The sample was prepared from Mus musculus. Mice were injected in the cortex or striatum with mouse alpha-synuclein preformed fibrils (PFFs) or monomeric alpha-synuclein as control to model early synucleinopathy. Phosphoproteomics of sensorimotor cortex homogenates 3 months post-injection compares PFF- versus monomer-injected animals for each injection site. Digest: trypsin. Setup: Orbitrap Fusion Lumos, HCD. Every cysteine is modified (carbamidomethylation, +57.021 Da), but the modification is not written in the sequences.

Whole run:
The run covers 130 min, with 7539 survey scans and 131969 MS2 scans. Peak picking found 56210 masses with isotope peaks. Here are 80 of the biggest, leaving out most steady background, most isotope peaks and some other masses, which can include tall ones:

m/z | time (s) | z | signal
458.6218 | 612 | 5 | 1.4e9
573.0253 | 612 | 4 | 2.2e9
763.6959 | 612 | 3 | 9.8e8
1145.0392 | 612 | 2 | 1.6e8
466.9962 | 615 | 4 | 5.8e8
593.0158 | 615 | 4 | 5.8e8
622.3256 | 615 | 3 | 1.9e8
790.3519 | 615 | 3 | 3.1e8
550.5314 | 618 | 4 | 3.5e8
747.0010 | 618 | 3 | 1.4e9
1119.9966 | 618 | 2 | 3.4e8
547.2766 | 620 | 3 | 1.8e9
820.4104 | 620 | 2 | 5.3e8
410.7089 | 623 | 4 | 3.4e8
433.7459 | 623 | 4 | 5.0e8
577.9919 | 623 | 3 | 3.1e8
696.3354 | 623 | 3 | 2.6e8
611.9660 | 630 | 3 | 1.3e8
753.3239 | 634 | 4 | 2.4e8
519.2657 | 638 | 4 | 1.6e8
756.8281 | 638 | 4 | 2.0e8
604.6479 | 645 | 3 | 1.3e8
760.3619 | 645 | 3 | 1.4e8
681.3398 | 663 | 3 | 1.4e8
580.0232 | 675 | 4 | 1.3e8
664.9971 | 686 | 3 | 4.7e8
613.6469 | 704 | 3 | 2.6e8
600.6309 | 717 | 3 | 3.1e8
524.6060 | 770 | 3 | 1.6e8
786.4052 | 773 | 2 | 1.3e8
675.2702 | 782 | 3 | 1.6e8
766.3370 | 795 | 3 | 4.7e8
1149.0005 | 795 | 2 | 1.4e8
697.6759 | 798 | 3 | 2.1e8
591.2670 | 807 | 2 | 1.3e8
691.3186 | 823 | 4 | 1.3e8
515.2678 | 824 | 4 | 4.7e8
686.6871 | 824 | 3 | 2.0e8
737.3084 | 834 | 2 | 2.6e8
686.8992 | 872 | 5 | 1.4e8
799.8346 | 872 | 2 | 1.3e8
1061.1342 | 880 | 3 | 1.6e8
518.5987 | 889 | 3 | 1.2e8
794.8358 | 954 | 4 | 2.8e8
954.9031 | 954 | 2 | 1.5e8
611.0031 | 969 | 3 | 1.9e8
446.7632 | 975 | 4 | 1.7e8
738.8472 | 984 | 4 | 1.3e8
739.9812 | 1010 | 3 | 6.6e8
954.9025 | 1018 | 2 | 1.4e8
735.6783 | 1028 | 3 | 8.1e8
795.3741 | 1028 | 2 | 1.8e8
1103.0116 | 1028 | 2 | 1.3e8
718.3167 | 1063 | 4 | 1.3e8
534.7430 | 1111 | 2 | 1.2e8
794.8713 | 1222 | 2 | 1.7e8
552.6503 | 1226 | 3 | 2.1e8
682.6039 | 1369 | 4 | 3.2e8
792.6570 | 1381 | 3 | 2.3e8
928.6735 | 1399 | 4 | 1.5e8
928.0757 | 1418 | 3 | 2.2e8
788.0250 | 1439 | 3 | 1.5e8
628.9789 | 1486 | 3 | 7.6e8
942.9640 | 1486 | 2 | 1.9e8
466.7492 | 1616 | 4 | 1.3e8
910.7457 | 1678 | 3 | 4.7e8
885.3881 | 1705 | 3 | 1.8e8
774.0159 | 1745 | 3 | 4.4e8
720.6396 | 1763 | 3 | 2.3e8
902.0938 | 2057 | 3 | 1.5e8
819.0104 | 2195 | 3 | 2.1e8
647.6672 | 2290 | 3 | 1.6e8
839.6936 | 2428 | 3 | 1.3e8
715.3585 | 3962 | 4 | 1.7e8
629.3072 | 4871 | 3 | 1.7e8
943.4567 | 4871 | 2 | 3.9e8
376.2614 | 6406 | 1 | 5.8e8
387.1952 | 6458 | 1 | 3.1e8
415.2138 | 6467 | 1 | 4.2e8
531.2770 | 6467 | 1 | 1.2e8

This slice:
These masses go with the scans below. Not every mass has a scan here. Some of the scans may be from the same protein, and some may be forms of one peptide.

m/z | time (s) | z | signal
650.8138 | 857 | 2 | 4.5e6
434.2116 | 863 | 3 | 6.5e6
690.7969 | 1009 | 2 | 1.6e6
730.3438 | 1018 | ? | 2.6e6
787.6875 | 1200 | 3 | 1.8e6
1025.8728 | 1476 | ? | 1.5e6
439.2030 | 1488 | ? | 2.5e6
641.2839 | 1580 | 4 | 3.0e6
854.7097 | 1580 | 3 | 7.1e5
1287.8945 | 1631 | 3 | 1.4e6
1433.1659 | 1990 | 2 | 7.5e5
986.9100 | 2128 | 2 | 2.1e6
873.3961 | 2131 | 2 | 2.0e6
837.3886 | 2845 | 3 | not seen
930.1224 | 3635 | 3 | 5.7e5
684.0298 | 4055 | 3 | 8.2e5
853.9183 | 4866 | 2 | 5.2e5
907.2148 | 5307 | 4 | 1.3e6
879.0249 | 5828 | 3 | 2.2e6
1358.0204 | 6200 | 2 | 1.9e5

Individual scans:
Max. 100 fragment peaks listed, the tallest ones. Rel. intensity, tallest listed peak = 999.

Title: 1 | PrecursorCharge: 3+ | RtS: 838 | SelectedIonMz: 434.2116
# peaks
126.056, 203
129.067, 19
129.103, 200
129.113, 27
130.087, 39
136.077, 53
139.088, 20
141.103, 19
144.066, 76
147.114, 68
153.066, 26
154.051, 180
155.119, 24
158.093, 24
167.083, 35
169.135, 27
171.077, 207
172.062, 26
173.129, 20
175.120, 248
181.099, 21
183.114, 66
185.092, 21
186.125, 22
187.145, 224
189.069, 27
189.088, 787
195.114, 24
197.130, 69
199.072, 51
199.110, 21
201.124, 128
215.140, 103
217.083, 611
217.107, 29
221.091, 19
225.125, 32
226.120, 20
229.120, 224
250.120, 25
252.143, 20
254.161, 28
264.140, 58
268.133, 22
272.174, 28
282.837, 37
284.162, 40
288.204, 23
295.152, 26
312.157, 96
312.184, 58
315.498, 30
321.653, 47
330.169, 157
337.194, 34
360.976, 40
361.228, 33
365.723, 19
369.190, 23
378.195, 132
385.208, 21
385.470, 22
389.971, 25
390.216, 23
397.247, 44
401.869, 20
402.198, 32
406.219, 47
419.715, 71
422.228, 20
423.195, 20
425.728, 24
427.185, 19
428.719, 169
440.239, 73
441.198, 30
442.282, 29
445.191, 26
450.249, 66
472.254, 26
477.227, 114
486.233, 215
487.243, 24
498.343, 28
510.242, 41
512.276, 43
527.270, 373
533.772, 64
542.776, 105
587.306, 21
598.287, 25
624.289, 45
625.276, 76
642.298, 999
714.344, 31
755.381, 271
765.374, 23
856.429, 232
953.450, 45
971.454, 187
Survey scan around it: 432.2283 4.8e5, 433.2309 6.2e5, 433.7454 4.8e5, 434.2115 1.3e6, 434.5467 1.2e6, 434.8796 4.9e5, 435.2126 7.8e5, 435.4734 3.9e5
Peak assignments: 129.113 immonium R, 158.093 y1-NH3, 175.120 y1, 187.145 int(TI-CO), 189.088 a2, 197.130 int(TI-H2O), 199.072 b2-H2O, 201.124 int(LD-CO), 215.140 int(TI), 217.083 b2, 229.120 int(LD), 264.140 y4(2+), 295.152 y2-NH3, 312.157 b3-H2O, 312.184 y2, 321.653 y5(2+), 330.169 b3, 369.190 y6-H2O(2+), 378.195 y6(2+), 419.715 y7-H2O(2+), 422.228 y3-H2O, 427.185 b4-H2O, 428.719 y7(2+), 440.239 y3, 445.191 b4, 477.227 y8-H2O(2+), 486.233 y8(2+), 510.242 y4-NH3, 527.270 y4, 533.772 y9-H2O(2+), 542.776 y9(2+), 598.287 y10-H2O(2+), 624.289 y5-H2O, 625.276 y5-NH3, 642.298 y5, 755.381 y6, 856.429 y7, 953.450 y8-H2O, 971.454 y8
Sequence: SELDTIDSQHR
Chance of being right: 0.99
Protein: Excitatory amino acid transporter 2 (Slc1a2, P43006)

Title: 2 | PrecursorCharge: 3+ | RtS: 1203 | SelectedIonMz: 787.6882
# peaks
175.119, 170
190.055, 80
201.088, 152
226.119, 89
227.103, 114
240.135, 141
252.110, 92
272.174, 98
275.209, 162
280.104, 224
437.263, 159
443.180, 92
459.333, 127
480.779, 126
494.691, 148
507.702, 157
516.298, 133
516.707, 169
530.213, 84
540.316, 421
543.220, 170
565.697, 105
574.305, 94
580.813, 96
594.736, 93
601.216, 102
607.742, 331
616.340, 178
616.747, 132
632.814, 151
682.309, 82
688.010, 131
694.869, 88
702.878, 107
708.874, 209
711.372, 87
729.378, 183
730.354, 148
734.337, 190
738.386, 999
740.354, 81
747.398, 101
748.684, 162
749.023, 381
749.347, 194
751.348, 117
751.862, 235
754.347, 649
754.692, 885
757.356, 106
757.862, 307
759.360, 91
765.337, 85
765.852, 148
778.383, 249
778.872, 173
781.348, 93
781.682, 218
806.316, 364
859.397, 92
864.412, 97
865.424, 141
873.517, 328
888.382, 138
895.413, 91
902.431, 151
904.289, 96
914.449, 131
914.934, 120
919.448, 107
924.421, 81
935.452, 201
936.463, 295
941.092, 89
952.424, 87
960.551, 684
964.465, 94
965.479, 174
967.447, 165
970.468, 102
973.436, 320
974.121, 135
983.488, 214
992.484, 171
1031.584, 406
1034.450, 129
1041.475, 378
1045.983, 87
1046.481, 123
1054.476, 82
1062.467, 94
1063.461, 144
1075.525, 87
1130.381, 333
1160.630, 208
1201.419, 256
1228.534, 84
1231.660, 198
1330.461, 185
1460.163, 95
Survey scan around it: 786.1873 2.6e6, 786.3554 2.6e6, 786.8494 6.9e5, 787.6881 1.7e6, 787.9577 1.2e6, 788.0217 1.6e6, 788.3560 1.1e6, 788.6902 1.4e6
Peak assignments: -
Sequence: not identified

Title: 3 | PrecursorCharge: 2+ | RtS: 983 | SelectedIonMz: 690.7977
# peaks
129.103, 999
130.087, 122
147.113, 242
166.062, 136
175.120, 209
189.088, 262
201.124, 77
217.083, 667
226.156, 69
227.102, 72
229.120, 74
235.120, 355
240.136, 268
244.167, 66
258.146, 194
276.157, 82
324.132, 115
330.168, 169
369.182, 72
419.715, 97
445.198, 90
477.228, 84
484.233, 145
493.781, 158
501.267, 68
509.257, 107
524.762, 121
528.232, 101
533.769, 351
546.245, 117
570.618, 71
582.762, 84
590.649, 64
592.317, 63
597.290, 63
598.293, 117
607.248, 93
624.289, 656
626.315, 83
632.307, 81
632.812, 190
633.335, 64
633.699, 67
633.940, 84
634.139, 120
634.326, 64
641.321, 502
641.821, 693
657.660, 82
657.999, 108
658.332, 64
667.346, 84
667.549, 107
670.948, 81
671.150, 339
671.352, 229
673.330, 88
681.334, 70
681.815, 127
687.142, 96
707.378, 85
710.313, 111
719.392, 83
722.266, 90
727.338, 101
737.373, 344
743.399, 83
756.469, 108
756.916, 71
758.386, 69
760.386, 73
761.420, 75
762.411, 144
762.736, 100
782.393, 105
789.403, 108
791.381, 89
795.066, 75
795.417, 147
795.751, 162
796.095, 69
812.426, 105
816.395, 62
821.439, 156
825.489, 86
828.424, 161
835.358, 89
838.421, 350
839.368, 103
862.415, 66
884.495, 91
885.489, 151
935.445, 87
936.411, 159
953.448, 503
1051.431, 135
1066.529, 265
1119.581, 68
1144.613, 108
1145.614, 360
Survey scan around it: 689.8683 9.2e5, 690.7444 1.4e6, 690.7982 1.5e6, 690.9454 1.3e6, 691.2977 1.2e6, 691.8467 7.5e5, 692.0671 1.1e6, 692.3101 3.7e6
Relative to scan 1, the neutral mass is about 79.97 Da heavier. Recurring here: scan 1's b2, b3, b4 and y1. Shifted by that mass: scan 1's y4 to 607.248, y5 to 722.266, y6 to 835.358, y7 to 936.411, y8 to 1051.431.
Peak assignments: 175.120 y1, 189.088 a2, 217.083 b2, 330.168 b3, 369.182 y6-H3PO4(2+), 419.715 y7-H3PO4(2+), 445.198 b4, 477.228 y8-H3PO4(2+), 509.257 y4-H3PO4, 528.232 b5-H2O, 533.769 y9-H3PO4(2+), 546.245 b5, 582.762 y9(2+), 598.293 y10-H3PO4(2+), 607.248 y4, 624.289 y5-H3PO4, 641.321 b6-H2O, 641.821 precursor-H3PO4(2+), 722.266 y5, 737.373 y6-H3PO4, 835.358 y6, 838.421 y7-H3PO4, 936.411 y7, 953.448 y8-H3PO4, 1051.431 y8, 1066.529 y9-H3PO4
Sequence: SELDTIDS(ph)QHR
Chance of being right: 0.99
Protein: Excitatory amino acid transporter 2 (Slc1a2, P43006)

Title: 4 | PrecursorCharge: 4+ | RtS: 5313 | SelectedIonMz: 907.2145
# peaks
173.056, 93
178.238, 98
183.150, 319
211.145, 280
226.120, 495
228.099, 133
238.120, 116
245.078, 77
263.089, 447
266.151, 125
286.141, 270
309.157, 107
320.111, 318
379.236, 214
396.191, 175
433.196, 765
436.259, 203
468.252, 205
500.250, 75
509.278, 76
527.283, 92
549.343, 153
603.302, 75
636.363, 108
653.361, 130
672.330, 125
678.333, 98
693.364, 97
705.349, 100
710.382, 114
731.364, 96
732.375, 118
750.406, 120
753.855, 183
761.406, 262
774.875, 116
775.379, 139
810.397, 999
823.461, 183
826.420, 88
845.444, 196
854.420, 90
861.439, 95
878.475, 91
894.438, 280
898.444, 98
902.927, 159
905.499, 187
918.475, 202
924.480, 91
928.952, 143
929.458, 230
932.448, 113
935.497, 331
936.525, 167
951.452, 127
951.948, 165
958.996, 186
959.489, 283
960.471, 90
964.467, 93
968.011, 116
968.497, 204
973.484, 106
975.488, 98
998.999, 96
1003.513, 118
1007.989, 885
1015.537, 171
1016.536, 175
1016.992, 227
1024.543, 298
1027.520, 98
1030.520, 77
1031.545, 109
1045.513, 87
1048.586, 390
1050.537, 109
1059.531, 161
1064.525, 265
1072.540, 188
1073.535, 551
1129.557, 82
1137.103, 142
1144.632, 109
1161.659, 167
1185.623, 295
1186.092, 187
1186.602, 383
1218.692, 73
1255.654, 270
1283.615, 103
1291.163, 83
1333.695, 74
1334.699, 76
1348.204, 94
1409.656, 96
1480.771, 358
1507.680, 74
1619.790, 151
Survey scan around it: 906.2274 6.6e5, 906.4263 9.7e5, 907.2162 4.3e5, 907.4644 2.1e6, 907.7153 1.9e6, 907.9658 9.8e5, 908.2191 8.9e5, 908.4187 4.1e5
Peak assignments: 173.056 int(GD), 183.150 a2, 211.145 b2, 226.120 int(PQ), 245.078 y2-H2O, 263.089 y2, 266.151 int(PPA), 286.141 int(LGD), 320.111 y3, 379.236 b4, 433.196 y4, 436.259 int(LPQP), 527.283 int(PCIR), 549.343 int(PQPIL), 603.302 y6, 653.361 int(PILSNQ), 731.364 y7, 761.406 b16-H3PO4(2+), 774.875 b15(2+), 775.379 b15(2+) isotope, 810.397 b16(2+), 845.444 b18-H3PO4(2+), 894.438 b18(2+), 905.499 b8, 924.480 b20-H3PO4(2+), 928.952 b19-H2O(2+), 929.458 b19-H2O(2+) isotope, 932.448 y9, 964.467 b20-H2O(2+), 968.011 b21-H3PO4(2+), 973.484 b20(2+), 1007.989 b21-H2O(2+), 1016.992 b21(2+), 1024.543 b22-H3PO4(2+), 1027.520 y10-H2O, 1045.513 y10, 1064.525 b22-H2O(2+), 1073.535 b22(2+), 1137.103 b24-H3PO4(2+), 1185.623 b12-H3PO4, 1186.092 b24(2+), 1186.602 b24(2+) isotope, 1255.654 y12, 1283.615 b12, 1291.163 b26(2+), 1480.771 y14, 1619.790 b16
Sequence: LPPAPCIRPGGS(ph)PPAAPASASLPQPILSNQGILGDE
Chance of being right: 0.99
Protein: Isoform 6 of Nischarin (Nisch, Q80TM9-6) (or a close relative)

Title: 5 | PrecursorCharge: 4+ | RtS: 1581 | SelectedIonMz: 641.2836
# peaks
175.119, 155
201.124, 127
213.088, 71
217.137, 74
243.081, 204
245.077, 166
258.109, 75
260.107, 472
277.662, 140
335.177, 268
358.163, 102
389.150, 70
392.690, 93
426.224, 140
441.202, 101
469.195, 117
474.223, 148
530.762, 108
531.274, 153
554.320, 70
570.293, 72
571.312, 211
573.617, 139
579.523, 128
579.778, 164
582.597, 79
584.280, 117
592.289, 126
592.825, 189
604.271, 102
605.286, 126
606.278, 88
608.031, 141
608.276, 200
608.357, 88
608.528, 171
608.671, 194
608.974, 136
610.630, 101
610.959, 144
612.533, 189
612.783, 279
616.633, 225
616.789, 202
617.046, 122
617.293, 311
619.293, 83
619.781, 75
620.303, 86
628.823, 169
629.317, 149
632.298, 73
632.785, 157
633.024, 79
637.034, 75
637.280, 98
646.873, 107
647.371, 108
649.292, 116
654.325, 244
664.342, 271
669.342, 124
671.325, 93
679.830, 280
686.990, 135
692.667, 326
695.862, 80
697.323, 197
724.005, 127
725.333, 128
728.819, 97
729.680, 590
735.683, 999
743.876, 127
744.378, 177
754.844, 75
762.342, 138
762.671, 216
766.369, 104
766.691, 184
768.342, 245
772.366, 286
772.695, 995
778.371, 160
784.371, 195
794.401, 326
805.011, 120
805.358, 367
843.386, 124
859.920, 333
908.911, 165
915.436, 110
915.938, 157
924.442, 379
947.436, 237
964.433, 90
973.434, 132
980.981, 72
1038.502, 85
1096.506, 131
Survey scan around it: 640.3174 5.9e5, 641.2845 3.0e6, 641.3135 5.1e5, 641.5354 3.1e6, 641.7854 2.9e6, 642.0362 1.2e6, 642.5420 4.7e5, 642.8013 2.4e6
Peak assignments: 175.119 y1, 243.081 b2-NH3, 260.107 b2, 277.662 y4(2+), 335.177 y5(2+), 358.163 int(EDI), 389.150 b3, 392.690 y6(2+), 426.224 y3, 474.223 y7(2+), 530.762 y8(2+), 554.320 y4, 604.271 b10(2+), 606.278 y14(3+), 616.789 precursor-H3PO4(4+), 637.034 precursor-NH3(4+), 637.280 precursor-NH3(4+) isotope, 649.292 y15(3+), 669.342 y5, 679.830 y11-H3PO4(2+), 686.990 y16(3+), 725.333 y17(3+), 728.819 y11(2+), 743.876 y12-H3PO4(2+), 744.378 y12-H3PO4(2+) isotope, 766.369 y6-H2O, 768.342 y18(3+), 784.371 y6, 794.401 y13-H3PO4(2+), 843.386 y13(2+), 859.920 y14-H3PO4(2+), 908.911 y14(2+), 924.442 y15-H3PO4(2+), 947.436 y7, 964.433 y15-H2O(2+), 973.434 y15(2+), 980.981 y16-H3PO4(2+), 1038.502 y17-H3PO4(2+)
Sequence: MQEDIEMTKTQS(ph)IYDDKNHR
Chance of being right: 0.75
Competing matches: MQEDIEMTKT(ph)QSIYDDKNHR (prob. 0.25)
Too few site-determining ions to place the modification firmly.
Protein: Excitatory amino acid transporter 2 (Slc1a2, P43006)

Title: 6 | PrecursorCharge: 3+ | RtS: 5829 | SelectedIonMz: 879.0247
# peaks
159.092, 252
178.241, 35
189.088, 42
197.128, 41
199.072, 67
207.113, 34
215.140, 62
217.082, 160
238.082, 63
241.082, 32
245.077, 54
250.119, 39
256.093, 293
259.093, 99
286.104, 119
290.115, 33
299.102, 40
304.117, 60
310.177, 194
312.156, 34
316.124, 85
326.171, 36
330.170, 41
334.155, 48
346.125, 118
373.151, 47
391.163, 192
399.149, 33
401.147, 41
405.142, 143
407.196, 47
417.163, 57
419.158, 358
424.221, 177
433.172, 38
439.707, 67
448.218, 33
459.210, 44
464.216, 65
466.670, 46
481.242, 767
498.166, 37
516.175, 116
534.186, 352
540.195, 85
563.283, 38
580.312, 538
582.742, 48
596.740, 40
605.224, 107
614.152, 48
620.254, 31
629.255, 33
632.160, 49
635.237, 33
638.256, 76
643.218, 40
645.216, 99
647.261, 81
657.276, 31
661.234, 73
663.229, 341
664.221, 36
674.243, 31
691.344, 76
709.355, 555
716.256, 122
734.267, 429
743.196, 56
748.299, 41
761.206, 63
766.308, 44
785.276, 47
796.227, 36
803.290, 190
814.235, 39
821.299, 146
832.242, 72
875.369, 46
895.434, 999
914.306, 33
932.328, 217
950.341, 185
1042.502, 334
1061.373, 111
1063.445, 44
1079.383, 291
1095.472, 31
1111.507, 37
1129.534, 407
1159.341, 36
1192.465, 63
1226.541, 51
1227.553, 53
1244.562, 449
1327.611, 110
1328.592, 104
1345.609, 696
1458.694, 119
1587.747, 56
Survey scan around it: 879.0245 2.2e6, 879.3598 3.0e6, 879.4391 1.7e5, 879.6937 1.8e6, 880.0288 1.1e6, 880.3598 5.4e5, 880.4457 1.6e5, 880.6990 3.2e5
Peak assignments: 159.092 immonium W, 189.088 int(SE-CO), 197.128 int(IT-H2O), 199.072 int(SE-H2O), 215.140 int(IT), 217.082 int(SE), 241.082 int(EE-H2O), 245.077 int(DE), 256.093 b3-H3PO4, 259.093 int(EE), 286.104 int(TDS-H2O), 304.117 int(TDS), 310.177 y2, 312.156 int(ITD-H2O), 330.170 int(ITD), 334.155 int(FW), 346.125 int(SEE), 407.196 y3-NH3, 417.163 int(EASE), 419.158 b4-H3PO4, 424.221 y3, 439.707 y7-NH3(2+), 448.218 y7(2+), 459.210 int(SEEI), 464.216 y4-NH3, 481.242 y4, 534.186 b5-H3PO4, 563.283 y5-NH3, 580.312 y5, 614.152 b5-H2O, 632.160 b5, 663.229 b6-H3PO4, 691.344 y6-H2O, 709.355 y6, 734.267 b7-H3PO4, 743.196 b6-H2O, 761.206 b6, 814.235 b7-H2O, 821.299 b8-H3PO4, 832.242 b7, 895.434 y7, 950.341 b9-H3PO4, 1042.502 y8, 1079.383 b10-H3PO4, 1129.534 y9, 1159.341 b10-H2O, 1192.465 b11-H3PO4, 1226.541 y10-H2O, 1227.553 y10-H2O isotope, 1244.562 y10, 1327.611 y11-H2O, 1328.592 y11-NH3, 1345.609 y11, 1458.694 y12, 1587.747 y13
Sequence: (ac)-SGS(ph)YDEASEEITDSFWEVGNYK
Chance of being right: 0.70
Competing matches: (ac)-S(ph)GSYDEASEEITDSFWEVGNYK (prob. 0.30)
Too few site-determining ions to place the modification firmly.
Protein: Protein kinase C and casein kinase substrate in neurons protein 1 (Pacsin1, Q61644)

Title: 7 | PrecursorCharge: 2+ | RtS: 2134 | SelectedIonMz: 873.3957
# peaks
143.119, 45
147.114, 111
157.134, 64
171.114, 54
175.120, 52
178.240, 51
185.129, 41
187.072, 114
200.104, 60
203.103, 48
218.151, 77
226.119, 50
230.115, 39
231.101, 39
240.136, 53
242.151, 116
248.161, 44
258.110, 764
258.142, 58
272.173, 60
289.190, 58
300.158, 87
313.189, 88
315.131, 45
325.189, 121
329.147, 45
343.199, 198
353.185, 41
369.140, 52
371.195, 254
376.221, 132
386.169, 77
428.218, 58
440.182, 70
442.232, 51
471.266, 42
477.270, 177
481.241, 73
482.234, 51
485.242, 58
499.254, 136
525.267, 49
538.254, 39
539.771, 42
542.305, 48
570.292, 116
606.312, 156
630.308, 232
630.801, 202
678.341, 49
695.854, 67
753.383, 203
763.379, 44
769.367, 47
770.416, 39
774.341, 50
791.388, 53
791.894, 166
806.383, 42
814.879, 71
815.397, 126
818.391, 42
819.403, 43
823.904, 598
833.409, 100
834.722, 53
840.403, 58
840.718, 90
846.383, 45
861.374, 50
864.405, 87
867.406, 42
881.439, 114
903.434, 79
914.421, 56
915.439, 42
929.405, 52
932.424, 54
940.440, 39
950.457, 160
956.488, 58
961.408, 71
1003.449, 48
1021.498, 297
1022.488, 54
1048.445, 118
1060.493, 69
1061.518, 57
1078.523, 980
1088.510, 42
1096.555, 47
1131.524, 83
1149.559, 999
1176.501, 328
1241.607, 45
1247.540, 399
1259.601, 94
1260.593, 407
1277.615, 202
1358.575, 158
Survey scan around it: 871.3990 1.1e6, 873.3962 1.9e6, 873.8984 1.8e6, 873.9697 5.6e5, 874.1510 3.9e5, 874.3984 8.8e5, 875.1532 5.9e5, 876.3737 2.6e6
Peak assignments: 147.114 y1, 157.134 int(AL-CO), 185.129 int(AL), 187.072 b2, 200.104 int(QA), 203.103 int(ET-CO), 218.151 y2, 230.115 a3, 231.101 int(ET), 242.151 int(LQ), 258.110 b3, 289.190 y3, 300.158 int(DAL), 313.189 int(ALQ), 343.199 a4, 353.185 b4-H2O, 371.195 b4, 376.221 y4, 428.218 int(DALQ), 477.270 y5, 481.241 b5-H2O, 499.254 b5, 539.771 y11-H3PO4(2+), 570.292 b6, 606.312 y6, 695.854 y14-H3PO4(2+), 753.383 y7, 881.439 y8, 950.457 y9-H3PO4, 1021.498 y10-H3PO4, 1048.445 y9, 1078.523 y11-H3PO4, 1149.559 y12-H3PO4, 1176.501 y11, 1247.540 y12, 1277.615 y13-H3PO4, 1358.575 y13-NH3
Sequence: ADALQAGAS(ph)QFETSAAK
Chance of being right: 0.99
Protein: Vesicle-associated membrane protein 2 (Vamp2, P63044) (or a close relative)

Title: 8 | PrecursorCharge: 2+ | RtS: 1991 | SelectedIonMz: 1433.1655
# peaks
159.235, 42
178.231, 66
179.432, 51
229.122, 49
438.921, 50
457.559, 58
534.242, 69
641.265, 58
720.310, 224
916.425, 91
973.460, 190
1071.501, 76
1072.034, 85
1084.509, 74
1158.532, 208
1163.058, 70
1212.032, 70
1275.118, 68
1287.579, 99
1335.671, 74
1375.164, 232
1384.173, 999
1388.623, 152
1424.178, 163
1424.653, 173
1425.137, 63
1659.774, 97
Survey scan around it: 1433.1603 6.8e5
Peak assignments: 534.242 y4, 720.310 y6, 916.425 y8, 973.460 y9, 1071.501 y20(2+), 1158.532 y11, 1163.058 y22-H3PO4(2+), 1212.032 y22(2+), 1287.579 y12, 1384.173 precursor-H3PO4(2+), 1388.623 y13, 1424.178 precursor-H2O(2+), 1424.653 precursor-NH3(2+), 1659.774 y16
Sequence: LTVENS(ph)PKQETGITEGQGPVGEEEEK
Chance of being right: 0.85
Protein: Density-regulated protein (Denr, Q9CQJ6)

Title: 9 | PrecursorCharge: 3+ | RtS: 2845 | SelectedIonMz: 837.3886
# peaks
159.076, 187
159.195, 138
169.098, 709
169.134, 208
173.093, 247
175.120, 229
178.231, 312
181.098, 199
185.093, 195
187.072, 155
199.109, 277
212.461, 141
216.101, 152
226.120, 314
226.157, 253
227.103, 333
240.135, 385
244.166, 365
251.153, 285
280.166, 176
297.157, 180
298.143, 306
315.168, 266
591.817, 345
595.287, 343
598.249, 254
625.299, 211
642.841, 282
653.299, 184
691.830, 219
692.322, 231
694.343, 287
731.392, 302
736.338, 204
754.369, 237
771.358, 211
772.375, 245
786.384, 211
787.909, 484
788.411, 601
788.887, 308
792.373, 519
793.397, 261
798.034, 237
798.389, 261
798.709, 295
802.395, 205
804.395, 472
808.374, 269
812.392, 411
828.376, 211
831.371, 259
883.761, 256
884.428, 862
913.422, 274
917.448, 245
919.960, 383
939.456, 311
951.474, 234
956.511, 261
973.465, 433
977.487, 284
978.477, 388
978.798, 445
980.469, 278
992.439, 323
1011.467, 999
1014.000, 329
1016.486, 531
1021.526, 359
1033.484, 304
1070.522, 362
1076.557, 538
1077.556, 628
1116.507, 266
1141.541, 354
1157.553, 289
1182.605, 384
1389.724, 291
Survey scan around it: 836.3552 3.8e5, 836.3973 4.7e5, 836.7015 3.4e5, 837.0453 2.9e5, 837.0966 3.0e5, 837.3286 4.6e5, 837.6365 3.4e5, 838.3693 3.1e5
Peak assignments: -
Sequence: unknown

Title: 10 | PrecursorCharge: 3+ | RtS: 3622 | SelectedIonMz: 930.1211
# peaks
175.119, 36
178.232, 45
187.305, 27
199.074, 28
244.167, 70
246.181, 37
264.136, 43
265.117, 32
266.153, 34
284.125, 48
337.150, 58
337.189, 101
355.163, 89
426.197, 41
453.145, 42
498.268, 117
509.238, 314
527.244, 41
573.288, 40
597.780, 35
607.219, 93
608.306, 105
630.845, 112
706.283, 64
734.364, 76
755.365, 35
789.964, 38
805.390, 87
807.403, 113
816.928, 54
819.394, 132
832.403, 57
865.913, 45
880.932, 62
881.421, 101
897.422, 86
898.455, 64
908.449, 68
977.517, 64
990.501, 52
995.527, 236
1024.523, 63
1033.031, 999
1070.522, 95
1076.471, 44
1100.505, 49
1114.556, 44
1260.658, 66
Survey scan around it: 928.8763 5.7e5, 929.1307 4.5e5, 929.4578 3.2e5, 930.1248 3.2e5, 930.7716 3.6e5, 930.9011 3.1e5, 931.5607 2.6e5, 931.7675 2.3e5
Peak assignments: 175.119 y1, 266.153 int(PPA), 284.125 b3-H3PO4, 337.189 int(PPAA), 355.163 b4-H3PO4, 426.197 b5-H3PO4, 453.145 b4, 498.268 y9(2+), 527.244 b6-H3PO4, 607.219 b6-H2O, 630.845 y12(2+), 706.283 b7-H2O, 807.403 y17-H2O(2+), 977.517 y9-H2O, 995.527 y9, 1024.523 y22-NH3(2+), 1033.031 y22(2+), 1260.658 y12
Sequence: (ac)-SAT(ph)AATVPPAAPAGEGGPPAPPPNLTSNR
Chance of being right: 0.50
Competing matches: (ac)-S(ph)ATAATVPPAAPAGEGGPPAPPPNLTSNR (prob. 0.40)
Too few site-determining ions to place the modification firmly.
Protein: Vesicle-associated membrane protein 2 (Vamp2, P63044)

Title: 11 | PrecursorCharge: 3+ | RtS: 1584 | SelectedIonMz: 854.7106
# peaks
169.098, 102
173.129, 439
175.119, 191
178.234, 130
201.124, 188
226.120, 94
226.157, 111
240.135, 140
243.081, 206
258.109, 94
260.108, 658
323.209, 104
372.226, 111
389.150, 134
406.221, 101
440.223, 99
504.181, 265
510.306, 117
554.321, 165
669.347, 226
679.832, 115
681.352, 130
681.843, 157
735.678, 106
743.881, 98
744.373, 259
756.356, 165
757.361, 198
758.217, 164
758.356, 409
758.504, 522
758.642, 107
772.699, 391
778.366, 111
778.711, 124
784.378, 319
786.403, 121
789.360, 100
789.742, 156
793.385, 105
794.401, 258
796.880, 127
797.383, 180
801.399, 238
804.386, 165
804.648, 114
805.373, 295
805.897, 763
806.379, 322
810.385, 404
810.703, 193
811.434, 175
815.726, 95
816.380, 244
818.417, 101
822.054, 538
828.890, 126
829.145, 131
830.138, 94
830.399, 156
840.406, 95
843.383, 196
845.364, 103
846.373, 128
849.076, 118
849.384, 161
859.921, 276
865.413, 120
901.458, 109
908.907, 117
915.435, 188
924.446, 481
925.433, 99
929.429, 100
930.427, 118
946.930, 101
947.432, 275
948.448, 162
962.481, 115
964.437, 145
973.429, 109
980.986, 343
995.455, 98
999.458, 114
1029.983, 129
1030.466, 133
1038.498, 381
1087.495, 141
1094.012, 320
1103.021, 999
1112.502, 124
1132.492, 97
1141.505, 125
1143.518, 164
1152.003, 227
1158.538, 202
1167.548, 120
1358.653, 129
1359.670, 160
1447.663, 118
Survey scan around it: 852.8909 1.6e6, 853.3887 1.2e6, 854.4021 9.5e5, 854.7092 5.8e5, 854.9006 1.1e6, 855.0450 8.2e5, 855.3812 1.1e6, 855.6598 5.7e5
Peak assignments: 175.119 y1, 243.081 b2-NH3, 260.108 b2, 389.150 b3, 504.181 b4, 554.321 y4, 669.347 y5, 679.832 y11-H3PO4(2+), 743.881 y12-H3PO4(2+), 784.378 y6, 794.401 y13-H3PO4(2+), 822.054 precursor-H3PO4(3+), 843.383 y13(2+), 859.921 y14-H3PO4(2+), 908.907 y14(2+), 924.446 y15-H3PO4(2+), 929.429 y7-H2O, 930.427 y7-H2O isotope, 947.432 y7, 964.437 y15-H2O(2+), 973.429 y15(2+), 980.986 y16-H3PO4(2+), 1029.983 y16(2+), 1038.498 y17-H3PO4(2+), 1087.495 y17(2+), 1103.021 y18-H3PO4(2+), 1152.003 y18(2+), 1358.653 y11-H3PO4
Sequence: MQEDIEMTKTQS(ph)IYDDKNHR
Chance of being right: 0.75
Competing matches: MQEDIEMTKT(ph)QSIYDDKNHR (prob. 0.20)
Too few site-determining ions to place the modification firmly.
Protein: Excitatory amino acid transporter 2 (Slc1a2, P43006)

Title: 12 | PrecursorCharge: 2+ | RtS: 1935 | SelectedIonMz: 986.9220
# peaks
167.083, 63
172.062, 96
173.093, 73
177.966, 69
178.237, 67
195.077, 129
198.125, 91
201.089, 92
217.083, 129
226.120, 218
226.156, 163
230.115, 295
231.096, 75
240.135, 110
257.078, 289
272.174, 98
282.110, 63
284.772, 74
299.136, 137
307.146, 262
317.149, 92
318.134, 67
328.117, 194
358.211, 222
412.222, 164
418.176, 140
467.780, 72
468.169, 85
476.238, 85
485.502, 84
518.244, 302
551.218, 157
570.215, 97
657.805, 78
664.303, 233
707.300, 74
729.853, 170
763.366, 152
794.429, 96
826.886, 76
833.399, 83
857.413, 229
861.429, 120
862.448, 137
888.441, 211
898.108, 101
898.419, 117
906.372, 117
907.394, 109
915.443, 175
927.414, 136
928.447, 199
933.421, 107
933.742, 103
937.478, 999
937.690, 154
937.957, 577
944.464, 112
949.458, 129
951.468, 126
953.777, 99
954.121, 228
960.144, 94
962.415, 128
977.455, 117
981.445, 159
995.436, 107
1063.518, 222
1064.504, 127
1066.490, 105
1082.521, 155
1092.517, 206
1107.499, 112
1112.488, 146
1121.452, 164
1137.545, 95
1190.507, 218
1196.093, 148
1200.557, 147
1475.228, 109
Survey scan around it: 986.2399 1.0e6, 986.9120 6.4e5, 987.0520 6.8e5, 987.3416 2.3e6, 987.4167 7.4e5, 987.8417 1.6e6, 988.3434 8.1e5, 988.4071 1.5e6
Peak assignments: 307.146 y2, 418.176 y3-H2O, 551.218 y4, 664.303 y5, 763.366 y6, 862.448 y7, 937.957 precursor-H3PO4(2+), 949.458 y8, 1063.518 y9, 1200.557 y10
Sequence: QCVY(ph)AAHNSVVIDECK
Chance of being right: 0.85
Protein: Excitatory amino acid transporter 2 (Slc1a2, P43006)

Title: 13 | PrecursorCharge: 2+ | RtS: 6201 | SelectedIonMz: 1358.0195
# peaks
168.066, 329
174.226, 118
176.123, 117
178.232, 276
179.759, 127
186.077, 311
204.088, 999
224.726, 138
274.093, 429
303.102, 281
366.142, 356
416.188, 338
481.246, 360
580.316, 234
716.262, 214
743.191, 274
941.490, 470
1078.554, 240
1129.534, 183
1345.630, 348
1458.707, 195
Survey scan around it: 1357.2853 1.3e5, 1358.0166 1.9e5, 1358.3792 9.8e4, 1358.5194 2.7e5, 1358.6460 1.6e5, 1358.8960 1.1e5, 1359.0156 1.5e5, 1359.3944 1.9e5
Peak assignments: 481.246 y4, 580.316 y5, 1129.534 y9, 1345.630 y11, 1458.707 y12
Sequence: (ac)-S(ph)GS(ph)YDEASEEITDSFWEVGNYK
Chance of being right: 0.45
Competing matches: (ac)-S(ph)GSY(ph)DEASEEITDSFWEVGNYK (prob. 0.15); (ac)-S(ph)GSYDEAS(ph)EEITDSFWEVGNYK (prob. 0.15); (ac)-SGS(ph)Y(ph)DEASEEITDSFWEVGNYK (prob. 0.05)
Too few site-determining ions to place the modification firmly.
Protein: Protein kinase C and casein kinase substrate in neurons protein 1 (Pacsin1, Q61644), if the peptide is right

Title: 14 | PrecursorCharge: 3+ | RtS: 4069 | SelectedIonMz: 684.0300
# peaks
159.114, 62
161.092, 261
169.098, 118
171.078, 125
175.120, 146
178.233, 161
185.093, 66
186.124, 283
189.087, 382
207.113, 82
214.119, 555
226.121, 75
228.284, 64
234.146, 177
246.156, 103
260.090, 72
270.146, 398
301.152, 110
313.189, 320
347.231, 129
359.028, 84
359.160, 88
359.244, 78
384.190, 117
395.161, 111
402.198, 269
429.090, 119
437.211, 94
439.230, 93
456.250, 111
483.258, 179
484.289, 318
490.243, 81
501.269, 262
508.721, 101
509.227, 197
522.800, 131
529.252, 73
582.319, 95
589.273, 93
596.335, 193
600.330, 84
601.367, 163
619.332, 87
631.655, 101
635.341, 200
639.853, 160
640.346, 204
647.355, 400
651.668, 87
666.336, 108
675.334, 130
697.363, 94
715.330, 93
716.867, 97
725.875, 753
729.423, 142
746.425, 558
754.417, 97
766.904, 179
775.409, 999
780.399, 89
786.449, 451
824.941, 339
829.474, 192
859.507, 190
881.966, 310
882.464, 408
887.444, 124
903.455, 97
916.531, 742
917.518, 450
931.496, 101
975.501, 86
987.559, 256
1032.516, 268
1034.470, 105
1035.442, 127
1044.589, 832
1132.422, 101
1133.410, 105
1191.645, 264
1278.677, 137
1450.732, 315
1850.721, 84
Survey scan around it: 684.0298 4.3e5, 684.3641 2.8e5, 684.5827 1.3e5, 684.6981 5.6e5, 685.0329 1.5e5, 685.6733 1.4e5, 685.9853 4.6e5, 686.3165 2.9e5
Peak assignments: 161.092 a2, 171.078 b2-H2O, 186.124 int(VN-CO), 189.087 b2, 214.119 int(VN), 234.146 y2, 260.090 int(GDS), 270.146 b3-H2O, 301.152 int(SVN), 313.189 int(VNV), 347.231 y3, 359.160 int(VGDS), 384.190 b4-H2O, 402.198 b4, 483.258 b5-H2O, 484.289 y4, 501.269 b5, 522.800 y10(2+), 582.319 b6-H2O, 596.335 y11(2+), 600.330 b6, 639.853 y12(2+), 647.355 y5, 697.363 y13(2+), 716.867 y14-H2O(2+), 725.875 y14(2+), 746.425 y6, 766.904 y15-NH3(2+), 775.409 y15(2+), 824.941 y16(2+), 859.507 y7, 881.966 y17(2+), 882.464 y17(2+) isotope, 916.531 y8, 931.496 y18(2+), 987.559 y9, 1044.589 y10, 1191.645 y11, 1278.677 y12, 1450.732 y14
Sequence: TSVNVVGDSFGAGIVYHLSK
Chance of being right: 0.99
Protein: Excitatory amino acid transporter 2 (Slc1a2, P43006)

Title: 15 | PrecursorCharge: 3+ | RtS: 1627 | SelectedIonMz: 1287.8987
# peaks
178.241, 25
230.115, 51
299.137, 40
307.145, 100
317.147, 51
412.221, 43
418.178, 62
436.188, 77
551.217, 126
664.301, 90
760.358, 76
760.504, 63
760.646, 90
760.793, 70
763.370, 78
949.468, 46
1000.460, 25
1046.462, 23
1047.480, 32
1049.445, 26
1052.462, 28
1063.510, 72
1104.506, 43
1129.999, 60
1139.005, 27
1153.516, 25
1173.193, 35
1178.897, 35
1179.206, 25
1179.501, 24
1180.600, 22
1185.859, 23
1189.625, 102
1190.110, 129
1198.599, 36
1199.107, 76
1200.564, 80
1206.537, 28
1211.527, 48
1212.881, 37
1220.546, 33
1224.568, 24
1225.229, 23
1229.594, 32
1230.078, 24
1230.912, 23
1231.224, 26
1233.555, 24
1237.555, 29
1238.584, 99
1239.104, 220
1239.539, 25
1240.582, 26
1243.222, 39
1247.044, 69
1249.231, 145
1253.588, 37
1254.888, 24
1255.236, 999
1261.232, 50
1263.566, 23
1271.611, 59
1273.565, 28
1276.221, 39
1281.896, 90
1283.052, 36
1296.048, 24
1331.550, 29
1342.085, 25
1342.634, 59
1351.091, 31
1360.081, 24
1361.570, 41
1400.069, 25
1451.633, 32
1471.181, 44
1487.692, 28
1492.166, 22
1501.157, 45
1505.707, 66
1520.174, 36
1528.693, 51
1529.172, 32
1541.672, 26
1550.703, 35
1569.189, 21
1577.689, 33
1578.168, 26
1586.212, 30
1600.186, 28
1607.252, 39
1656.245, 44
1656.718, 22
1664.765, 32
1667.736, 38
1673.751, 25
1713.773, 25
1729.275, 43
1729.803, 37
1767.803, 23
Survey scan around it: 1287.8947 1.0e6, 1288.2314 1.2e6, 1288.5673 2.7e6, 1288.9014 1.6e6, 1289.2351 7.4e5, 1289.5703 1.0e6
Against scan 12, the neutral mass is about 1888.84 Da heavier. The peaks in common include that scan's y2, y4, y5, y6, y8, y9 and y10.
Peak assignments: 230.115 b2, 299.137 b3-H2O, 307.145 y2, 317.147 b3, 412.221 b4-H2O, 418.178 y3-H2O, 436.188 y3, 551.217 y4, 664.301 y5, 763.370 y6, 949.468 y8, 1000.460 b17-H3PO4(2+), 1047.480 y18(2+), 1049.445 b17(2+), 1063.510 y9, 1104.506 y19(2+), 1129.999 b19-H3PO4(2+), 1139.005 y20-H3PO4(2+), 1179.501 y20-NH3(2+), 1200.564 y10, 1211.527 b20-H3PO4(2+), 1247.044 b21-H3PO4(2+), 1253.588 y11-H2O, 1255.236 precursor-H3PO4(3+), 1271.611 y11, 1281.896 precursor-H2O(3+), 1296.048 b21(2+), 1331.550 b22(2+), 1342.634 y12, 1351.091 b23-H3PO4(2+), 1400.069 b23(2+), 1451.633 b25-H3PO4(2+), 1471.181 y25-H3PO4(2+), 1487.692 b12, 1501.157 b26-H3PO4(2+), 1505.707 y13, 1520.174 y25(2+), 1528.693 y26-H3PO4(2+), 1541.672 b26-NH3(2+), 1550.703 b27-H3PO4(2+), 1569.189 y26-NH3(2+), 1577.689 y26(2+), 1586.212 y27-H3PO4(2+), 1607.252 b28-H3PO4(2+), 1656.245 b28(2+), 1664.765 b29-H3PO4(2+), 1667.736 y28-H3PO4(2+), 1713.773 b29(2+), 1729.275 b30-H3PO4(2+), 1767.803 y30-H3PO4(2+)
Sequence: TQSIYDDKNHRES(ph)NSNQCVYAAHNSVVIDECK
Chance of being right: 0.70
Competing matches: TQSIYDDKNHRESNS(ph)NQCVYAAHNSVVIDECK (prob. 0.25)
Too few site-determining ions to place the modification firmly.
Protein: Excitatory amino acid transporter 2 (Slc1a2, P43006)

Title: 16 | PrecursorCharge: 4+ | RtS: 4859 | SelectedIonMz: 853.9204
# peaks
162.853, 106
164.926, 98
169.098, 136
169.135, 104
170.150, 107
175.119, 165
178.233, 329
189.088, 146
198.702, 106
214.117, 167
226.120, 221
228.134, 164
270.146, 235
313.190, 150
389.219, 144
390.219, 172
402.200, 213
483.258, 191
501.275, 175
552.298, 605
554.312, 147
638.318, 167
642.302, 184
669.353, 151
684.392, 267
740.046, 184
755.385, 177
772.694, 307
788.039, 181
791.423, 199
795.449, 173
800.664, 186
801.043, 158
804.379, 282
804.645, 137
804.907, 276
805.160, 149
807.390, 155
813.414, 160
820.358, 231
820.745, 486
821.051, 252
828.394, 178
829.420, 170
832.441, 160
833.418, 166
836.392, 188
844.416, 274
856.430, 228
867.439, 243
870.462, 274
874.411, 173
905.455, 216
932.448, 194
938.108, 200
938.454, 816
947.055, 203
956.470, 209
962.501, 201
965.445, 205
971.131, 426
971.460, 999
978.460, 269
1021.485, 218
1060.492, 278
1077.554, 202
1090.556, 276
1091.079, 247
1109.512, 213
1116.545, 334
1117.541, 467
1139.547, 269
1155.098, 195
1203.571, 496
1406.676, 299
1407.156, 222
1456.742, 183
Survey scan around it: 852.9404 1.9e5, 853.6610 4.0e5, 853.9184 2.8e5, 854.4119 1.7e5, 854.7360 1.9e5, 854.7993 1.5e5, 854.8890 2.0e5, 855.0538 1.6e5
Peak assignments: 175.119 y1, 189.088 b2, 270.146 b3-H2O, 313.190 int(VNV), 402.200 b4, 483.258 b5-H2O, 501.275 b5, 642.302 y5, 755.385 y6, 856.430 y7, 938.108 y25(3+), 971.131 y26(3+), 971.460 y8, 1090.556 y19-H3PO4(2+), 1116.545 b12-H2O, 1117.541 b12-NH3, 1139.547 y19(2+), 1203.571 y21(2+), 1406.676 y25(2+), 1456.742 y27-H3PO4(2+)
Sequence: TSVNVVGDSFGAGIVYHLS(ph)KSELDTIDSQHR with an M+1 precursor
Chance of being right: 0.35
Competing matches: TSVNVVGDSFGAGIVY(ph)HLSKSELDTIDSQHR with an M+1 precursor (prob. 0.30); TSVNVVGDSFGAGIVYHLSKS(ph)ELDTIDSQHR with an M+1 precursor (prob. 0.20)
Too few site-determining ions to place the modification firmly.
Protein: Excitatory amino acid transporter 2 (Slc1a2, P43006)

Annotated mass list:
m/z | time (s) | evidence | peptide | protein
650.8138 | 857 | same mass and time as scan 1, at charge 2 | SELDTIDSQHR | Slc1a2
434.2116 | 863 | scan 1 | SELDTIDSQHR | Slc1a2
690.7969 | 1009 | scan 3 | SELDTIDS(ph)QHR | Slc1a2
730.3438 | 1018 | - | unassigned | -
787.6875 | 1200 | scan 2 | unassigned | -
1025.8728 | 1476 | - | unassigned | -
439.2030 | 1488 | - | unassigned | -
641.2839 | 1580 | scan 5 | MQEDIEMTKTQS(ph)IYDDKNHR (site uncertain) | Slc1a2
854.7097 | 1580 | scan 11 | MQEDIEMTKTQS(ph)IYDDKNHR (site uncertain) | Slc1a2
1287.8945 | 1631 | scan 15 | TQSIYDDKNHRES(ph)NSNQCVYAAHNSVVIDECK (site uncertain) | Slc1a2
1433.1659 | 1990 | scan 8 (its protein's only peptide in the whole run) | LTVENS(ph)PKQETGITEGQGPVGEEEEK | Denr (rests on one peptide)
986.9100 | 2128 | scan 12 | QCVY(ph)AAHNSVVIDECK | Slc1a2
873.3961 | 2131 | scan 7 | ADALQAGAS(ph)QFETSAAK | Vamp2 (or a close relative)
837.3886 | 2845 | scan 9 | unassigned | -
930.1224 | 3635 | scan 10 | (ac)-SAT(ph)AATVPPAAPAGEGGPPAPPPNLTSNR (site uncertain) | Vamp2
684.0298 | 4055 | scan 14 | TSVNVVGDSFGAGIVYHLSK | Slc1a2
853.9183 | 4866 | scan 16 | TSVNVVGDSFGAGIVYHLS(ph)KSELDTIDSQHR with an M+1 precursor (site uncertain) | Slc1a2
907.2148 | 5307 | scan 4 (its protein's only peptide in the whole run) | LPPAPCIRPGGS(ph)PPAAPASASLPQPILSNQGILGDE | Nisch (or a close relative) (rests on one peptide)
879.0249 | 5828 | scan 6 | (ac)-SGS(ph)YDEASEEITDSFWEVGNYK (site uncertain) | Pacsin1
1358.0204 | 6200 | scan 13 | (ac)-S(ph)GS(ph)YDEASEEITDSFWEVGNYK (only a guess) | Pacsin1, if the peptide is right

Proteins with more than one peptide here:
- Scans 1, 3, 5, 11, 12, 14, 15 and 16: 6 peptides of Excitatory amino acid transporter 2 (Slc1a2, P43006). These scans cover residues 478-549 of its 572 residues.
- Scans 7 and 10: 2 peptides of Vesicle-associated membrane protein 2 (Vamp2, P63044). These scans cover residues 2-30 and 67-83 of its 116 residues. 1 of the peptides could also come from a close relative.